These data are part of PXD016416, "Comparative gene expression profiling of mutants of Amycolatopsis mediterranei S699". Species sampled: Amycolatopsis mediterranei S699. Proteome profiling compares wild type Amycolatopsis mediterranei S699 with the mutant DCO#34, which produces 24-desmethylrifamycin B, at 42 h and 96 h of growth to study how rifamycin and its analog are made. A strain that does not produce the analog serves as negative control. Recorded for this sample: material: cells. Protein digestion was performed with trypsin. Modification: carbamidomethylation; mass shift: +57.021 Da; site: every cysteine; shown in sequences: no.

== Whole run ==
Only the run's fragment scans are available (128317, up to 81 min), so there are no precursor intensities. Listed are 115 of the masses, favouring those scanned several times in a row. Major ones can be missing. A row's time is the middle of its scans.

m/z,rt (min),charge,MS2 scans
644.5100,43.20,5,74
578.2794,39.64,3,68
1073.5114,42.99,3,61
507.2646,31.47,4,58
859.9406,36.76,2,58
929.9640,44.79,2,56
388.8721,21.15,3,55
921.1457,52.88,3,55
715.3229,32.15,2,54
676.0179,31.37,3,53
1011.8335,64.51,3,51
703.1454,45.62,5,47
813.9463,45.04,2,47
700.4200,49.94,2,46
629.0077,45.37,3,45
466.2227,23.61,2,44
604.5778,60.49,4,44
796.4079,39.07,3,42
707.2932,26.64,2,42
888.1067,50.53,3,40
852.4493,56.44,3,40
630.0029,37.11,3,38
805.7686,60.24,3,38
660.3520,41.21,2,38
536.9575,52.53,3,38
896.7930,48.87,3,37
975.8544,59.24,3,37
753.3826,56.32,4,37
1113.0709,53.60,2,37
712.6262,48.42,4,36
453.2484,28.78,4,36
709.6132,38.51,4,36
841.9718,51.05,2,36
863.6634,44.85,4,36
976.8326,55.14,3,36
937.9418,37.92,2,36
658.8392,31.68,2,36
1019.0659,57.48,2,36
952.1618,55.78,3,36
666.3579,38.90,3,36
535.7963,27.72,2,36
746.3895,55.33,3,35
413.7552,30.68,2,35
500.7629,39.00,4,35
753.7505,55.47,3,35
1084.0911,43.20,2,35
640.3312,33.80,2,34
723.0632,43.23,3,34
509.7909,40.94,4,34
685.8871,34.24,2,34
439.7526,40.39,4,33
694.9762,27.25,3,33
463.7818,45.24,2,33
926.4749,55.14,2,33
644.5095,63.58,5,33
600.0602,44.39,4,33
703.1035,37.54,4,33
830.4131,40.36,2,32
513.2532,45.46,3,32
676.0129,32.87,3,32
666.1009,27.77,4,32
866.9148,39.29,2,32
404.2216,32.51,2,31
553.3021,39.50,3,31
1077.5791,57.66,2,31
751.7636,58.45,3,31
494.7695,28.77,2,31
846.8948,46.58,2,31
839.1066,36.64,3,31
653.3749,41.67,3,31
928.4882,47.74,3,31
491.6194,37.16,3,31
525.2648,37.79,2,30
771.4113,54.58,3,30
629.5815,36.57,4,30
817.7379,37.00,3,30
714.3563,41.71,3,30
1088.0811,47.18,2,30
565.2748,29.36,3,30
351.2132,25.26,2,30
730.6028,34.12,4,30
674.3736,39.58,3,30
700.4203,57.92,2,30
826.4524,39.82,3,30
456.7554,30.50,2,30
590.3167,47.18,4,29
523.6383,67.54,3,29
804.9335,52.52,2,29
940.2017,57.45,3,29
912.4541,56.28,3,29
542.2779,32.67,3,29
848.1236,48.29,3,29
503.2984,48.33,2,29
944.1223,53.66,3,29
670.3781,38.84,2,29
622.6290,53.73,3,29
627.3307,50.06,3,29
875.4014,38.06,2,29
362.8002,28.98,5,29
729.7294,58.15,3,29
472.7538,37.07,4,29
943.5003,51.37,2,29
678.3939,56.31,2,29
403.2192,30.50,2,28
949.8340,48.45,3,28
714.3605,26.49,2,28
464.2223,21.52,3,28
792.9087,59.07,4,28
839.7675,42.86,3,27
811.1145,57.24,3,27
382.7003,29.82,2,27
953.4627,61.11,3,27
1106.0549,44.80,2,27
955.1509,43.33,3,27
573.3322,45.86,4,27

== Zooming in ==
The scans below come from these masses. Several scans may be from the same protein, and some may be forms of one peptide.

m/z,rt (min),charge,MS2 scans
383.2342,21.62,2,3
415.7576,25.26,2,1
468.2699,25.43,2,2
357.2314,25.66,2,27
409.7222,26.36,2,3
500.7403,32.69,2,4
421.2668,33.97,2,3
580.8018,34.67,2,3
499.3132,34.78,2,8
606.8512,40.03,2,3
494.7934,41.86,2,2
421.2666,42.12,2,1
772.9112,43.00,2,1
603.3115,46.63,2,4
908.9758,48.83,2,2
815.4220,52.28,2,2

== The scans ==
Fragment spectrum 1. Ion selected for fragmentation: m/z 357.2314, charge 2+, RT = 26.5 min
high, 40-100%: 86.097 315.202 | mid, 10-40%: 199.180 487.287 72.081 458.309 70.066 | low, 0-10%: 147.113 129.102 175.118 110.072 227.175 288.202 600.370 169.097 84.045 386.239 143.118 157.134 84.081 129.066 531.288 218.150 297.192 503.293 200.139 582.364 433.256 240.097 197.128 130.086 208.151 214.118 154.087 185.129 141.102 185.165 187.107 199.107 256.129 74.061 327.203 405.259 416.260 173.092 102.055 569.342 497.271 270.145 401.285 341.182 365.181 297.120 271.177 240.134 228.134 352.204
Ranking:
1. LLTAPAK (very strong, 99%)
Source protein: Anion-transporting ATPase (RAM_45415, A0A9R0UE75)
Matched peaks: 70.066 -> imm(P), 74.061 -> imm(T), 84.081 -> imm(K-NH3), 86.097 -> imm(L/I), 129.102 -> y(1)-H2O, 130.086 -> y(1)-NH3, 141.102 -> internal AP-CO, 147.113 -> y(1), 169.097 -> internal AP, 173.092 -> internal TA, 199.180 -> a(2), 200.139 -> y(2)-H2O, 218.150 -> y(2), 227.175 -> b(2), 240.134 -> internal APA, 270.145 -> internal TAP, 297.192 -> y(3)-H2O, 315.202 -> y(3), 341.182 -> internal TAPA, 386.239 -> y(4), 487.287 -> y(5), 582.364 -> y(6)-H2O, 600.370 -> y(6)

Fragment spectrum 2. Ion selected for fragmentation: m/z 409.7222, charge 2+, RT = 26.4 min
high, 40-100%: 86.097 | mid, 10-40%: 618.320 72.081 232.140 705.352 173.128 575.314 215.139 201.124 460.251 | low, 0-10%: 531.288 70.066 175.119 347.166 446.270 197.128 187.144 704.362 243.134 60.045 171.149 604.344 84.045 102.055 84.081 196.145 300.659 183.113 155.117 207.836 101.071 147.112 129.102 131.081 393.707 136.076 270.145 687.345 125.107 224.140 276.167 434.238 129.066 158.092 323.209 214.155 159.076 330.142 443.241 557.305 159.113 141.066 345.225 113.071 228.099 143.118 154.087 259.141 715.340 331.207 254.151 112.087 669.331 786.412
Ranking:
1. LSSALDGR (very strong, 99%)
Source protein: Anion-transporting ATPase (RAM_45415, A0A9R0UE75)
Matched peaks: 60.045 -> imm(S), 86.097 -> imm(L/I), 112.087 -> imm(R-NH3), 131.081 -> internal SA-CO, 141.066 -> internal SA-H2O, 158.092 -> y(1)-NH3, 159.076 -> internal SA, 173.128 -> a(2), 175.119 -> y(1), 183.113 -> b(2)-H2O, 201.124 -> b(2), 232.140 -> y(2), 270.145 -> b(3)-H2O, 300.659 -> y(6)-H2O++, 330.142 -> y(3)-NH3, 347.166 -> y(3), 460.251 -> y(4), 531.288 -> y(5), 618.320 -> y(6), 687.345 -> y(7)-H2O, 705.352 -> y(7)

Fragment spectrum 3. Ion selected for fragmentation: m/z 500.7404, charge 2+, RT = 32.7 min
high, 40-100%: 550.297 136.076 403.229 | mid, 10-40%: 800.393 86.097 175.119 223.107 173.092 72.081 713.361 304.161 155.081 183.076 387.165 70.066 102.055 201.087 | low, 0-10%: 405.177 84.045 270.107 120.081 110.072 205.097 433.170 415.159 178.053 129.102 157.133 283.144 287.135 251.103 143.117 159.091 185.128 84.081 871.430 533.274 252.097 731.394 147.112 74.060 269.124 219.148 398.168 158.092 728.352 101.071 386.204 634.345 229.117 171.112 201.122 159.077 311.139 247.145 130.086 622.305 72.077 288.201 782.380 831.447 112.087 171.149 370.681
Ranking:
1. EASYFVER (very strong, 99%)
Source protein: Anion-transporting ATPase (RAM_45415, A0A9R0UE75)
Matched peaks: 72.081 -> imm(V), 84.045 -> imm(E-H2O), 102.055 -> a(1), 112.087 -> imm(R-NH3), 120.081 -> imm(F), 136.076 -> imm(Y), 158.092 -> y(1)-NH3, 159.077 -> internal AS, 173.092 -> a(2), 175.119 -> y(1), 183.076 -> b(2)-H2O, 201.087 -> b(2), 201.122 -> internal VE-CO, 219.148 -> internal FV-CO, 223.107 -> internal SY-CO, 229.117 -> internal VE, 247.145 -> internal FV, 251.103 -> internal SY, 270.107 -> b(3)-H2O, 283.144 -> internal YF-CO, 287.135 -> y(2)-NH3, 304.161 -> y(2), 311.139 -> internal YF, 386.204 -> y(3)-NH3, 398.168 -> internal SYF, 403.229 -> y(3), 433.170 -> b(4)-H2O, 533.274 -> y(4)-NH3, 550.297 -> y(4), 713.361 -> y(5), 782.380 -> y(6)-H2O, 800.393 -> y(6), 871.430 -> y(7)

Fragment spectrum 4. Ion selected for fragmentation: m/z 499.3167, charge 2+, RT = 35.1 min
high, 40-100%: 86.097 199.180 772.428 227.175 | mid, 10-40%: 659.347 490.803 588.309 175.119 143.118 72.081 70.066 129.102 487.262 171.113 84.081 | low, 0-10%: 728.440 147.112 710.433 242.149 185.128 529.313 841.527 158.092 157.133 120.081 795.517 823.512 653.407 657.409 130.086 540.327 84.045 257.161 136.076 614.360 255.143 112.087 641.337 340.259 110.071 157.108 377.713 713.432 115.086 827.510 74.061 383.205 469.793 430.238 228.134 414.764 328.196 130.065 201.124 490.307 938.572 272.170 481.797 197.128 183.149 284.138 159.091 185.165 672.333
Ranking:
1. RLAQALGLR (very strong, 99%)
Source protein: Anion-transporting ATPase (RAM_45415, A0A9R0UE75)
Matched peaks: 84.045 -> imm(Q-NH3), 86.097 -> imm(L/I), 112.087 -> imm(R-NH3), 157.108 -> y(1)-H2O, 158.092 -> y(1)-NH3, 175.119 -> y(1), 242.149 -> internal ALG, 328.196 -> y(3)-NH3, 490.307 -> prec-H2O++, 490.803 -> prec-NH3++, 540.327 -> b(5), 653.407 -> b(6), 657.409 -> y(6), 710.433 -> b(7), 728.440 -> y(7), 795.517 -> a(8), 823.512 -> b(8), 841.527 -> y(8)

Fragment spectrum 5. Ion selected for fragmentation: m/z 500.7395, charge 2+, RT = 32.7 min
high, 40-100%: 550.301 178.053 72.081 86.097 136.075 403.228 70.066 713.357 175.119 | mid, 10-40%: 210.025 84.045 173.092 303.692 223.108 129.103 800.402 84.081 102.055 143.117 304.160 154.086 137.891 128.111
Same precursor as scan 3 and at about the same time. The peaks in common include that scan's y(1), y(2), y(3), y(4), y(5) and y(6).
Ranking:
1. EASYFVER (very strong, 99%)
Source protein: Anion-transporting ATPase (RAM_45415, A0A9R0UE75)
Matched peaks: 72.081 -> imm(V), 84.045 -> imm(E-H2O), 102.055 -> a(1), 136.075 -> imm(Y), 173.092 -> a(2), 175.119 -> y(1), 304.160 -> y(2), 403.228 -> y(3), 550.301 -> y(4), 713.357 -> y(5), 800.402 -> y(6)

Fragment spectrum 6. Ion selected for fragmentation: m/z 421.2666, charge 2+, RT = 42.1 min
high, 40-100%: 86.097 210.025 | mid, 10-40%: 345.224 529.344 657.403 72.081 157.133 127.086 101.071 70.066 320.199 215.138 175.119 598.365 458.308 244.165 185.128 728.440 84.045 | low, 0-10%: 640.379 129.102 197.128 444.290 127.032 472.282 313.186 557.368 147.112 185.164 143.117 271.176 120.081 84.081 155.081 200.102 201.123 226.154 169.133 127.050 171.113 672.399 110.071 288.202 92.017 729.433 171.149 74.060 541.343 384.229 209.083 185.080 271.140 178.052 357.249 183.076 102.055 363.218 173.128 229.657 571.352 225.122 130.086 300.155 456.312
Relative to scan 4, this peptide measures about 156.10 Da lighter. The peaks in common include that scan's y(1), y(6) and y(7).
Ranking:
1. LAQALGLR (moderate, 75%)
2. LAQAIGLR (very weak, 25%)
Leucine and isoleucine cannot be told apart here.
Source protein: Anion-transporting ATPase (RAM_45415, A0A9R0UE75)
Matched peaks for the first candidate: 84.045 -> imm(Q-NH3), 86.097 -> imm(L/I), 101.071 -> imm(Q), 143.117 -> internal LG-CO, 157.133 -> a(2), 171.113 -> internal LG, 175.119 -> y(1), 185.128 -> b(2), 200.102 -> internal AQ, 229.657 -> y(4)++, 271.140 -> internal AQA, 271.176 -> y(2)-NH3, 288.202 -> y(2), 313.186 -> b(3), 345.224 -> y(3), 458.308 -> y(4), 529.344 -> y(5), 640.379 -> y(6)-NH3, 657.403 -> y(6), 728.440 -> y(7)

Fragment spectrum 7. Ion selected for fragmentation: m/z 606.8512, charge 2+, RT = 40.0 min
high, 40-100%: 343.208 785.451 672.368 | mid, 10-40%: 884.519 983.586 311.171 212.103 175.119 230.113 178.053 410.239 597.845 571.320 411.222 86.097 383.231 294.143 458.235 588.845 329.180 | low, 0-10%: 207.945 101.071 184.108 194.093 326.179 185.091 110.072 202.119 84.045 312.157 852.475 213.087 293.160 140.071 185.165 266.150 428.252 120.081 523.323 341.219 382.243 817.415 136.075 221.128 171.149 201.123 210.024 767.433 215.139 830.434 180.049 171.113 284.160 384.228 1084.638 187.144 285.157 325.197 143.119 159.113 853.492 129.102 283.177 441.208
Ranking:
1. QTVVLTIDPAR (very strong, 99%)
Source protein: Anion-transporting ATPase (RAM_45415, A0A9R0UE75)
Matched peaks: 84.045 -> imm(Q-NH3), 86.097 -> imm(L/I), 101.071 -> a(1), 175.119 -> y(1), 187.144 -> internal LT-CO, 201.123 -> internal TV, 202.119 -> a(2), 212.103 -> b(2)-H2O, 213.087 -> b(2)-NH3, 215.139 -> internal LT, 230.113 -> b(2), 311.171 -> b(3)-H2O, 312.157 -> b(3)-NH3, 325.197 -> y(3)-H2O, 326.179 -> y(3)-NH3, 329.180 -> b(3), 343.208 -> y(3), 410.239 -> b(4)-H2O, 411.222 -> b(4)-NH3, 428.252 -> b(4), 441.208 -> y(4)-NH3, 458.235 -> y(4), 523.323 -> b(5)-H2O, 571.320 -> y(5), 597.845 -> prec-H2O++, 672.368 -> y(6), 767.433 -> y(7)-H2O, 785.451 -> y(7), 852.475 -> b(8)-H2O, 884.519 -> y(8), 983.586 -> y(9), 1084.638 -> y(10)

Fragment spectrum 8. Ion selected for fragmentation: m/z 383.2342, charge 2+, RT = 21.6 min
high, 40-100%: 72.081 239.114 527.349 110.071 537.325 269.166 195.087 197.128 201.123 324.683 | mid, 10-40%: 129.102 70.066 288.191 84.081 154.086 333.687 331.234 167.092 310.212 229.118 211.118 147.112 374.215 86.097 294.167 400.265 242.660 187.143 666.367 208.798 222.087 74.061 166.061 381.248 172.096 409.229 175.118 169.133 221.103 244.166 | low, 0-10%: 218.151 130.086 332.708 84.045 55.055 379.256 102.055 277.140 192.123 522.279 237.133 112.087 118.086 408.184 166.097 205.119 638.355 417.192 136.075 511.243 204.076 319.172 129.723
Ranking:
1. THPVLAK (very strong, 98%)
Source protein: Anion-transporting ATPase (RAM_45415, A0A9R0UE75)
Matched peaks: 70.066 -> imm(P), 72.081 -> imm(V), 74.061 -> a(1), 84.081 -> imm(K-NH3), 86.097 -> imm(L/I), 110.071 -> imm(H), 129.102 -> y(1)-H2O, 130.086 -> y(1)-NH3, 147.112 -> y(1), 169.133 -> internal PV-CO, 197.128 -> internal PV, 201.123 -> y(2)-NH3, 211.118 -> a(2), 218.151 -> y(2), 221.103 -> b(2)-H2O, 239.114 -> b(2), 310.212 -> internal PVL, 331.234 -> y(3), 332.708 -> y(6)++, 381.248 -> internal PVLA, 527.349 -> y(5)

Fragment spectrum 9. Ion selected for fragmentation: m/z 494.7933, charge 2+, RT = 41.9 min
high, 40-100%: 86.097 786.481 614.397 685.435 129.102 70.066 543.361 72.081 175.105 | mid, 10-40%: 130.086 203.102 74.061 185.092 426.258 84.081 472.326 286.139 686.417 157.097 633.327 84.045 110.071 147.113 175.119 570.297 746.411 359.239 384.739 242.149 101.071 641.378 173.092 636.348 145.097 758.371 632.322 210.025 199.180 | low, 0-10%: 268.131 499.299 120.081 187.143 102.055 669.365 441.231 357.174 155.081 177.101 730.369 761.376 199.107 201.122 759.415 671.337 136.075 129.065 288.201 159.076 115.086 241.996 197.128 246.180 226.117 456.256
Ranking:
1. TTTAAALALR (very strong, 99%)
Source protein: Anion-transporting ATPase (RAM_45415, A0A9R0UE75)
Matched peaks: 74.061 -> a(1), 86.097 -> imm(L/I), 145.097 -> internal TA-CO, 155.081 -> internal TA-H2O, 173.092 -> internal TA, 175.105 -> a(2), 175.119 -> y(1), 185.092 -> b(2)-H2O, 203.102 -> b(2), 286.139 -> b(3)-H2O, 288.201 -> y(2), 357.174 -> b(4)-H2O, 359.239 -> y(3), 384.739 -> y(8)-H2O++, 472.326 -> y(4), 543.361 -> y(5), 614.397 -> y(6), 685.435 -> y(7), 786.481 -> y(8)

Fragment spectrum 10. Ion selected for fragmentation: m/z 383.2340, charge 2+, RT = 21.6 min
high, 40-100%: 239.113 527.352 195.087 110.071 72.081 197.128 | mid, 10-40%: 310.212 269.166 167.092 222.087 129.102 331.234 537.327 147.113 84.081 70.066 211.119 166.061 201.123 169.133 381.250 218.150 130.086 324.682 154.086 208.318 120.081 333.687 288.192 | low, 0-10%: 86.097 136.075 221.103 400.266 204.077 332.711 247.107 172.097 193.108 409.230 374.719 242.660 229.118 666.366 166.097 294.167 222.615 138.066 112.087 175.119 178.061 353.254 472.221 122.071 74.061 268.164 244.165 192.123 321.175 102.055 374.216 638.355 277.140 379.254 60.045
Same precursor as scan 8 and at about the same time. The peaks in common include scan 8's b(2), y(1), y(2), y(3), y(5) and y(6)++.
Ranking:
1. THPVLAK (very strong, 99%)
Source protein: Anion-transporting ATPase (RAM_45415, A0A9R0UE75)
Matched peaks: 70.066 -> imm(P), 72.081 -> imm(V), 74.061 -> a(1), 84.081 -> imm(K-NH3), 86.097 -> imm(L/I), 110.071 -> imm(H), 129.102 -> y(1)-H2O, 130.086 -> y(1)-NH3, 147.113 -> y(1), 169.133 -> internal PV-CO, 197.128 -> internal PV, 201.123 -> y(2)-NH3, 211.119 -> a(2), 218.150 -> y(2), 221.103 -> b(2)-H2O, 239.113 -> b(2), 310.212 -> internal PVL, 331.234 -> y(3), 332.711 -> y(6)++, 374.719 -> prec-NH3++, 381.250 -> internal PVLA, 527.352 -> y(5)

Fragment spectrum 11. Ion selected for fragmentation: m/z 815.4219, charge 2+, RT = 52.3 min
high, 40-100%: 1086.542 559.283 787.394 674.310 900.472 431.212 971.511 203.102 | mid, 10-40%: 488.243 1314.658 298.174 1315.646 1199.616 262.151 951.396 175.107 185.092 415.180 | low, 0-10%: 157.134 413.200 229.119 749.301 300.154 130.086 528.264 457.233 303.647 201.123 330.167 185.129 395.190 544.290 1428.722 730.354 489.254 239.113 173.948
Ranking:
1. TTIDIDALLDAPESR (very strong, 99%)
Source protein: Anion-transporting ATPase (RAM_45415, A0A9R0UE75)
Matched peaks: 157.134 -> internal AL-CO, 175.107 -> a(2), 185.092 -> b(2)-H2O, 185.129 -> internal AL, 201.123 -> internal ID-CO, 203.102 -> b(2), 229.119 -> internal ID, 262.151 -> y(2), 298.174 -> b(3)-H2O, 300.154 -> internal IDA, 330.167 -> internal TID, 413.200 -> b(4)-H2O, 415.180 -> internal DIDA, 431.212 -> b(4), 488.243 -> y(4), 544.290 -> b(5), 559.283 -> y(5), 674.310 -> y(6), 730.354 -> b(7), 787.394 -> y(7), 900.472 -> y(8), 971.511 -> y(9), 1086.542 -> y(10), 1199.616 -> y(11), 1314.658 -> y(12)

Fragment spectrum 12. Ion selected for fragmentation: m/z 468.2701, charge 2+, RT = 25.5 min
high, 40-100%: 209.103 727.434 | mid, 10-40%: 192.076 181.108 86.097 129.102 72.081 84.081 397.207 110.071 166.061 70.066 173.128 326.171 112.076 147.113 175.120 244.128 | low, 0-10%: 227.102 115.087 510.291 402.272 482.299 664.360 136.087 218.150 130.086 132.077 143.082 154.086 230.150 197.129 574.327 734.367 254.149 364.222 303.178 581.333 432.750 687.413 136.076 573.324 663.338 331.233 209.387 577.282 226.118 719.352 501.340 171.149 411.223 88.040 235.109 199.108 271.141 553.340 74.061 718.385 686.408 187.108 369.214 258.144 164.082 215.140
Ranking:
1. AHPEVALAK (very strong, 99%)
Source protein: Anion-transporting ATPase (RAM_45415, A0A9R0UE75)
Matched peaks: 70.066 -> imm(P), 72.081 -> imm(V), 84.081 -> imm(K-NH3), 86.097 -> imm(L/I), 110.071 -> imm(H), 129.102 -> y(1)-H2O, 130.086 -> y(1)-NH3, 147.113 -> y(1), 181.108 -> a(2), 199.108 -> internal PE-CO, 209.103 -> b(2), 218.150 -> y(2), 227.102 -> internal PE, 326.171 -> internal PEV, 331.233 -> y(3), 364.222 -> y(7)++, 397.207 -> internal PEVA, 402.272 -> y(4), 432.750 -> y(8)++, 501.340 -> y(5), 510.291 -> internal PEVAL, 581.333 -> internal PEVALA, 718.385 -> b(7), 727.434 -> y(7)

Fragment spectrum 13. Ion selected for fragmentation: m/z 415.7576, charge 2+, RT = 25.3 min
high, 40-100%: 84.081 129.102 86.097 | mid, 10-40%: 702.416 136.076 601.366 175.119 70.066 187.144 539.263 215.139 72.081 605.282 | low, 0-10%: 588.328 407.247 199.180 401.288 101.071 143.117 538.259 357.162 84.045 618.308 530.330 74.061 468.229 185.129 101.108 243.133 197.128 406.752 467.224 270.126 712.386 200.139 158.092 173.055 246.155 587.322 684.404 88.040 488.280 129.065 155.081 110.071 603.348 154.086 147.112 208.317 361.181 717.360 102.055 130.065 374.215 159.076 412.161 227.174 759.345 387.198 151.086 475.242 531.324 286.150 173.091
Ranking:
1. KTAELLR (very strong, 99%)
Source protein: Anion-transporting ATPase (RAM_45415, A0A9R0UE75)
Matched peaks: 74.061 -> imm(T), 84.045 -> imm(E-H2O), 84.081 -> imm(K-NH3), 86.097 -> imm(L/I), 101.108 -> a(1), 102.055 -> imm(E), 158.092 -> y(1)-NH3, 175.119 -> y(1), 401.288 -> y(3), 406.752 -> prec-H2O++, 407.247 -> prec-NH3++, 530.330 -> y(4), 601.366 -> y(5), 684.404 -> y(6)-H2O, 702.416 -> y(6)

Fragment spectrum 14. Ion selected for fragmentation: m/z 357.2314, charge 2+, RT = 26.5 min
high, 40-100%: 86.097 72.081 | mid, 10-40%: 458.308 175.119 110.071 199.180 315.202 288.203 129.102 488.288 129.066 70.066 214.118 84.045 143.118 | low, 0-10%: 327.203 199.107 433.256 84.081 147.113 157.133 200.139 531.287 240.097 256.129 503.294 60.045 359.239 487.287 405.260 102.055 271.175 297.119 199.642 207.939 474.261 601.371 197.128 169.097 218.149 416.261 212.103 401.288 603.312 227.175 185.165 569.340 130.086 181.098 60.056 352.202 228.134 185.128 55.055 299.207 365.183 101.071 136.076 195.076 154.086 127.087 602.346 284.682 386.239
Same precursor as scan 1 and at about the same time. Recurring here: that scan's b(2), y(1), y(2), y(3), y(4) and y(5).
Ranking:
1. LLTAPAK (very strong, 98%)
Source protein: Anion-transporting ATPase (RAM_45415, A0A9R0UE75)
Matched peaks: 70.066 -> imm(P), 84.081 -> imm(K-NH3), 86.097 -> imm(L/I), 129.102 -> y(1)-H2O, 130.086 -> y(1)-NH3, 147.113 -> y(1), 199.180 -> a(2), 200.139 -> y(2)-H2O, 218.149 -> y(2), 227.175 -> b(2), 315.202 -> y(3), 386.239 -> y(4), 487.287 -> y(5)

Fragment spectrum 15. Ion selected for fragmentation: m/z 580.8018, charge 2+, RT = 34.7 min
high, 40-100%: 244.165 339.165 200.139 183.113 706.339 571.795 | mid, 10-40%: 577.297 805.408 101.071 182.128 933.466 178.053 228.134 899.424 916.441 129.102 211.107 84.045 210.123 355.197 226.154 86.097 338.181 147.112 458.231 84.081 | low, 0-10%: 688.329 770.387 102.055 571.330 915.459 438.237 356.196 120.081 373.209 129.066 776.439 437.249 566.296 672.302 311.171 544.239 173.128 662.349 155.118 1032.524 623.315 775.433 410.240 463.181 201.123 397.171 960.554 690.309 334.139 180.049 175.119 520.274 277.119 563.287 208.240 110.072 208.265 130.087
Ranking:
1. QVQVEGFEPK (very strong, 99%)
Source protein: Anion-transporting ATPase (RAM_45415, A0A9R0UE75)
Matched peaks: 84.045 -> imm(E-H2O), 84.081 -> imm(K-NH3), 101.071 -> a(1), 102.055 -> imm(E), 120.081 -> imm(F), 129.102 -> y(1)-H2O, 130.087 -> y(1)-NH3, 147.112 -> y(1), 200.139 -> a(2), 210.123 -> b(2)-H2O, 211.107 -> b(2)-NH3, 226.154 -> y(2)-H2O, 228.134 -> b(2), 244.165 -> y(2), 277.119 -> internal FE, 334.139 -> internal EGF, 338.181 -> b(3)-H2O, 339.165 -> b(3)-NH3, 355.197 -> y(3)-H2O, 356.196 -> b(3), 373.209 -> y(3), 437.249 -> b(4)-H2O, 438.237 -> b(4)-NH3, 458.231 -> y(8)-H2O++, 463.181 -> internal EGFE, 520.274 -> y(4), 566.296 -> b(5)-H2O, 571.795 -> prec-H2O++, 577.297 -> y(5), 623.315 -> b(6)-H2O, 688.329 -> y(6)-H2O, 706.339 -> y(6), 770.387 -> b(7)-H2O, 805.408 -> y(7), 899.424 -> b(8)-H2O, 915.459 -> y(8)-H2O, 916.441 -> y(8)-NH3, 933.466 -> y(8)

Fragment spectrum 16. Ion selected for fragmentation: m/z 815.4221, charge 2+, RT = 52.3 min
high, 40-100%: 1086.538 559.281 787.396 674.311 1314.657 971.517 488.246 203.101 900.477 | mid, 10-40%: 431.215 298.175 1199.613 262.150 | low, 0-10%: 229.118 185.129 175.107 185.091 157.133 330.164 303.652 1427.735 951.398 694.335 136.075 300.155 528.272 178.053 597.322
The same precursor as scan 11 and at about the same time. Recurring here: scan 11's y(5), y(6), y(7), y(8), y(9), y(10), y(11) and y(12).
Ranking:
1. TTIDIDALLDAPESR (very strong, 99%)
Source protein: Anion-transporting ATPase (RAM_45415, A0A9R0UE75)
Matched peaks: 157.133 -> internal AL-CO, 175.107 -> a(2), 185.091 -> b(2)-H2O, 185.129 -> internal AL, 203.101 -> b(2), 229.118 -> internal ID, 262.150 -> y(2), 298.175 -> b(3)-H2O, 300.155 -> internal IDA, 330.164 -> internal TID, 431.215 -> b(4), 488.246 -> y(4), 559.281 -> y(5), 674.311 -> y(6), 787.396 -> y(7), 900.477 -> y(8), 971.517 -> y(9), 1086.538 -> y(10), 1199.613 -> y(11), 1314.657 -> y(12), 1427.735 -> y(13)

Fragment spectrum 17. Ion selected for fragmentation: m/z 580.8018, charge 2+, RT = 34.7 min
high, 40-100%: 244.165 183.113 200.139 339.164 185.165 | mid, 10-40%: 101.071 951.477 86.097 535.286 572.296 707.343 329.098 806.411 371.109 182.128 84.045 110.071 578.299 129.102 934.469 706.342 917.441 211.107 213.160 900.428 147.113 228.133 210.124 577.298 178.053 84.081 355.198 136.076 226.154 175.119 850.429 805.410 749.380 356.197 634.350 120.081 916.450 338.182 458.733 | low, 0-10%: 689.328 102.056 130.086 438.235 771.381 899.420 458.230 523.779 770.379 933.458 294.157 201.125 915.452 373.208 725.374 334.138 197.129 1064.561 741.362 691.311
The same precursor as scan 15 and at about the same time. Recurring here: scan 15's b(3), y(1), y(2), y(3), y(5), y(6), y(7) and y(8).
Ranking:
1. QVQVEGFEPK (very strong, 99%)
Source protein: Anion-transporting ATPase (RAM_45415, A0A9R0UE75)
Matched peaks: 84.045 -> imm(E-H2O), 84.081 -> imm(K-NH3), 101.071 -> a(1), 102.056 -> imm(E), 120.081 -> imm(F), 129.102 -> y(1)-H2O, 130.086 -> y(1)-NH3, 147.113 -> y(1), 200.139 -> a(2), 210.124 -> b(2)-H2O, 211.107 -> b(2)-NH3, 226.154 -> y(2)-H2O, 228.133 -> b(2), 244.165 -> y(2), 334.138 -> internal EGF, 338.182 -> b(3)-H2O, 339.164 -> b(3)-NH3, 355.198 -> y(3)-H2O, 356.197 -> b(3), 373.208 -> y(3), 438.235 -> b(4)-NH3, 458.230 -> y(8)-H2O++, 572.296 -> prec-NH3++, 577.298 -> y(5), 706.342 -> y(6), 770.379 -> b(7)-H2O, 805.410 -> y(7), 899.420 -> b(8)-H2O, 915.452 -> y(8)-H2O, 916.450 -> y(8)-NH3, 917.441 -> b(8), 933.458 -> y(8)

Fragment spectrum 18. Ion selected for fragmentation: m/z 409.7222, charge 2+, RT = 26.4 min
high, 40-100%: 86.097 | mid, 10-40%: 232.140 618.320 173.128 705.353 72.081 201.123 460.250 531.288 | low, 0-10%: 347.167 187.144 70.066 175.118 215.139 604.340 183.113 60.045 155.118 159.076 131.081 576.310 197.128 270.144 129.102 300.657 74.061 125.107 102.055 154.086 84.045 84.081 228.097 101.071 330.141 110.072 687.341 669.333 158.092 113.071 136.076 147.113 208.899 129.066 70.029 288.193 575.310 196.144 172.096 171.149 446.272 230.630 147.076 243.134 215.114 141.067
Same precursor as scan 2 and at about the same time. Shared peaks include that scan's b(2), y(1), y(2), y(3), y(4), y(5), y(6) and y(7).
Ranking:
1. LSSALDGR (very strong, 99%)
Source protein: Anion-transporting ATPase (RAM_45415, A0A9R0UE75)
Matched peaks: 60.045 -> imm(S), 86.097 -> imm(L/I), 131.081 -> internal SA-CO, 141.067 -> internal SA-H2O, 158.092 -> y(1)-NH3, 159.076 -> internal SA, 173.128 -> a(2), 175.118 -> y(1), 183.113 -> b(2)-H2O, 201.123 -> b(2), 215.114 -> y(2)-NH3, 230.630 -> y(4)++, 232.140 -> y(2), 270.144 -> b(3)-H2O, 300.657 -> y(6)-H2O++, 330.141 -> y(3)-NH3, 347.167 -> y(3), 460.250 -> y(4), 531.288 -> y(5), 618.320 -> y(6), 687.341 -> y(7)-H2O, 705.353 -> y(7)

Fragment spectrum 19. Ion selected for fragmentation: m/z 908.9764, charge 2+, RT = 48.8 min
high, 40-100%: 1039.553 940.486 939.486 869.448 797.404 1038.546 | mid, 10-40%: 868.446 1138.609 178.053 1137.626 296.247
Ranking:
1. SSGTSFLVVAAPEPDALR (strong, 90%)
Source protein: Anion-transporting ATPase (RAM_45415, A0A9R0UE75)
Matched peaks: 797.404 -> y(7), 868.446 -> y(8), 939.486 -> y(9), 940.486 -> y(9) iso1, 1038.546 -> y(10), 1137.626 -> y(11)

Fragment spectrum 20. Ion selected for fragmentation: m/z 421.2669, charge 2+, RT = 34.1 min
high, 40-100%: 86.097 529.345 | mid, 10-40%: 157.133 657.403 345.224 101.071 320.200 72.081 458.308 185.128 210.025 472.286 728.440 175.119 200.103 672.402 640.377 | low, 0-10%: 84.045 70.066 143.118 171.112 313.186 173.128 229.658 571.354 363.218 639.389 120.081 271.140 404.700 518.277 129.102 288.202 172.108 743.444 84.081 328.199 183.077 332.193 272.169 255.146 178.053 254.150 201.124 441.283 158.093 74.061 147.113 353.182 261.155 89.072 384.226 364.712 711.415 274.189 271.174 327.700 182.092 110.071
Against scan 4, the neutral mass is about 156.10 Da lighter. Recurring here: scan 4's y(1), y(6) and y(7). Shifted by that mass: that scan's b(5) to 384.226 (b(4) here).
Ranking:
1. LAQALGLR (moderate, 75%)
2. LAQAIGLR (very weak, 25%)
Leucine and isoleucine cannot be told apart here.
Source protein: Anion-transporting ATPase (RAM_45415, A0A9R0UE75)
Matched peaks for the first candidate: 84.045 -> imm(Q-NH3), 86.097 -> imm(L/I), 101.071 -> imm(Q), 143.118 -> internal LG-CO, 157.133 -> a(2), 158.093 -> y(1)-NH3, 171.112 -> internal LG, 172.108 -> internal AQ-CO, 175.119 -> y(1), 185.128 -> b(2), 200.103 -> internal AQ, 229.658 -> y(4)++, 271.140 -> internal AQA, 271.174 -> y(2)-NH3, 288.202 -> y(2), 313.186 -> b(3), 328.199 -> y(3)-NH3, 345.224 -> y(3), 384.226 -> b(4), 441.283 -> y(4)-NH3, 458.308 -> y(4), 529.345 -> y(5), 640.377 -> y(6)-NH3, 657.403 -> y(6), 711.415 -> y(7)-NH3, 728.440 -> y(7)

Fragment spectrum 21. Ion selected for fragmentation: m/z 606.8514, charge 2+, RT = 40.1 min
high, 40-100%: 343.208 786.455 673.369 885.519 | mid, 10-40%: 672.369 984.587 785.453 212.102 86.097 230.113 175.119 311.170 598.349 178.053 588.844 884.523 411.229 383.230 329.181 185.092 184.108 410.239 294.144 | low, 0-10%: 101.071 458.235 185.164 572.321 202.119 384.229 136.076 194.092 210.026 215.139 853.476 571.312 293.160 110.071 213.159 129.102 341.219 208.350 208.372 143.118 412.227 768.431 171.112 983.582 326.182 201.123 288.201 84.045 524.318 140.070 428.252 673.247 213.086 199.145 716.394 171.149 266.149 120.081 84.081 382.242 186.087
Same precursor as scan 7 and at about the same time. Shared peaks include scan 7's y(1), y(3), y(4), y(5), y(6), y(7), y(8) and y(9).
Ranking:
1. QTVVLTIDPAR (very strong, 99%)
Source protein: Anion-transporting ATPase (RAM_45415, A0A9R0UE75)
Matched peaks: 84.045 -> imm(Q-NH3), 86.097 -> imm(L/I), 101.071 -> a(1), 171.149 -> internal VV-CO, 175.119 -> y(1), 185.164 -> internal VL-CO, 199.145 -> internal VV, 201.123 -> internal TV, 202.119 -> a(2), 212.102 -> b(2)-H2O, 213.086 -> b(2)-NH3, 213.159 -> internal VL, 215.139 -> internal LT, 230.113 -> b(2), 311.170 -> b(3)-H2O, 326.182 -> y(3)-NH3, 329.181 -> b(3), 343.208 -> y(3), 384.229 -> y(7)-H2O++, 410.239 -> b(4)-H2O, 411.229 -> b(4)-NH3, 428.252 -> b(4), 458.235 -> y(4), 524.318 -> b(5)-NH3, 571.312 -> y(5), 672.369 -> y(6), 768.431 -> y(7)-NH3, 785.453 -> y(7), 853.476 -> b(8)-NH3, 884.523 -> y(8), 983.582 -> y(9)

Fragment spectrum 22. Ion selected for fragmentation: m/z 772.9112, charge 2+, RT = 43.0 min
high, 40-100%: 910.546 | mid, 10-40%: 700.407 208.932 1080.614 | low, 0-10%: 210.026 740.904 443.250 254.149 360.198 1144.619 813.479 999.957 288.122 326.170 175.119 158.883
Ranking:
1. LSAESM[+15.9949]PLGGLIANR (strong, 90%)
Source protein: Anion-transporting ATPase (RAM_45415, A0A9R0UE75)
Matched peaks: 175.119 -> y(1), 254.149 -> b(3)-H2O, 360.198 -> y(3), 700.407 -> y(7), 740.904 -> prec-CH4SO++, 813.479 -> y(8), 910.546 -> y(9), 1080.614 -> y(11)-CH4SO, 1144.619 -> y(11)

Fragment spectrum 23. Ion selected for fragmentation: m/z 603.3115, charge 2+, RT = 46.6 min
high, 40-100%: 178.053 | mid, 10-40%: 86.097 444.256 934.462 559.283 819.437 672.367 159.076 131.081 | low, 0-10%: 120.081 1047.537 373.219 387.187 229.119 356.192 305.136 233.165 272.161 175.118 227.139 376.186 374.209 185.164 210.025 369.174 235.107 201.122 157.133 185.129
Ranking:
1. SALDFLDAPTR (very strong, 99%)
Source protein: Anion-transporting ATPase (RAM_45415, A0A9R0UE75)
Matched peaks: 86.097 -> imm(L/I), 120.081 -> imm(F), 131.081 -> a(2), 157.133 -> internal AL-CO, 159.076 -> b(2), 175.118 -> y(1), 185.129 -> internal AL, 201.122 -> internal LD-CO, 229.119 -> internal LD, 272.161 -> b(3), 356.192 -> y(3)-NH3, 369.174 -> b(4)-H2O, 373.219 -> y(3), 376.186 -> internal LDF, 387.187 -> b(4), 444.256 -> y(4), 559.283 -> y(5), 672.367 -> y(6), 819.437 -> y(7), 934.462 -> y(8), 1047.537 -> y(9)

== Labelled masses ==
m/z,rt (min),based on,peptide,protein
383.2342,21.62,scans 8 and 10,THPVLAK,Anion-transporting ATPase (A0A9R0UE75)
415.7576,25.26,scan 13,KTAELLR,Anion-transporting ATPase (A0A9R0UE75)
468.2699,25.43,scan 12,AHPEVALAK,Anion-transporting ATPase (A0A9R0UE75)
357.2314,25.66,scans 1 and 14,LLTAPAK,Anion-transporting ATPase (A0A9R0UE75)
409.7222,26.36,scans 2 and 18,LSSALDGR,Anion-transporting ATPase (A0A9R0UE75)
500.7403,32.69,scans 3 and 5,EASYFVER,Anion-transporting ATPase (A0A9R0UE75)
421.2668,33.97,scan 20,LAQALGLR (I or L uncertain),Anion-transporting ATPase (A0A9R0UE75)
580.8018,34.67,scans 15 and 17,QVQVEGFEPK,Anion-transporting ATPase (A0A9R0UE75)
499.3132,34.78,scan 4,RLAQALGLR,Anion-transporting ATPase (A0A9R0UE75)
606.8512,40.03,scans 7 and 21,QTVVLTIDPAR,Anion-transporting ATPase (A0A9R0UE75)
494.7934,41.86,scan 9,TTTAAALALR,Anion-transporting ATPase (A0A9R0UE75)
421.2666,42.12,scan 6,LAQALGLR (I or L uncertain),Anion-transporting ATPase (A0A9R0UE75)
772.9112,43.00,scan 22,LSAESM[+15.9949]PLGGLIANR,Anion-transporting ATPase (A0A9R0UE75)
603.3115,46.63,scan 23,SALDFLDAPTR,Anion-transporting ATPase (A0A9R0UE75)
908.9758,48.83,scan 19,SSGTSFLVVAAPEPDALR,Anion-transporting ATPase (A0A9R0UE75)
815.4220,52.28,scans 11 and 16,TTIDIDALLDAPESR,Anion-transporting ATPase (A0A9R0UE75)

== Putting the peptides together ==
- Scans 1, 2, 3, 4, 5, 6, 7, 8, 9, 10, 11, 12, 13, 14, 15, 16, 17, 18, 19, 20, 21, 22 and 23: 15 peptides of Anion-transporting ATPase (RAM_45415, A0A9R0UE75). These scans cover residues 2-16, 29-38, 45-64, 72-81, 157-175, 179-185, 238-292 and 342-350 of its 373 residues.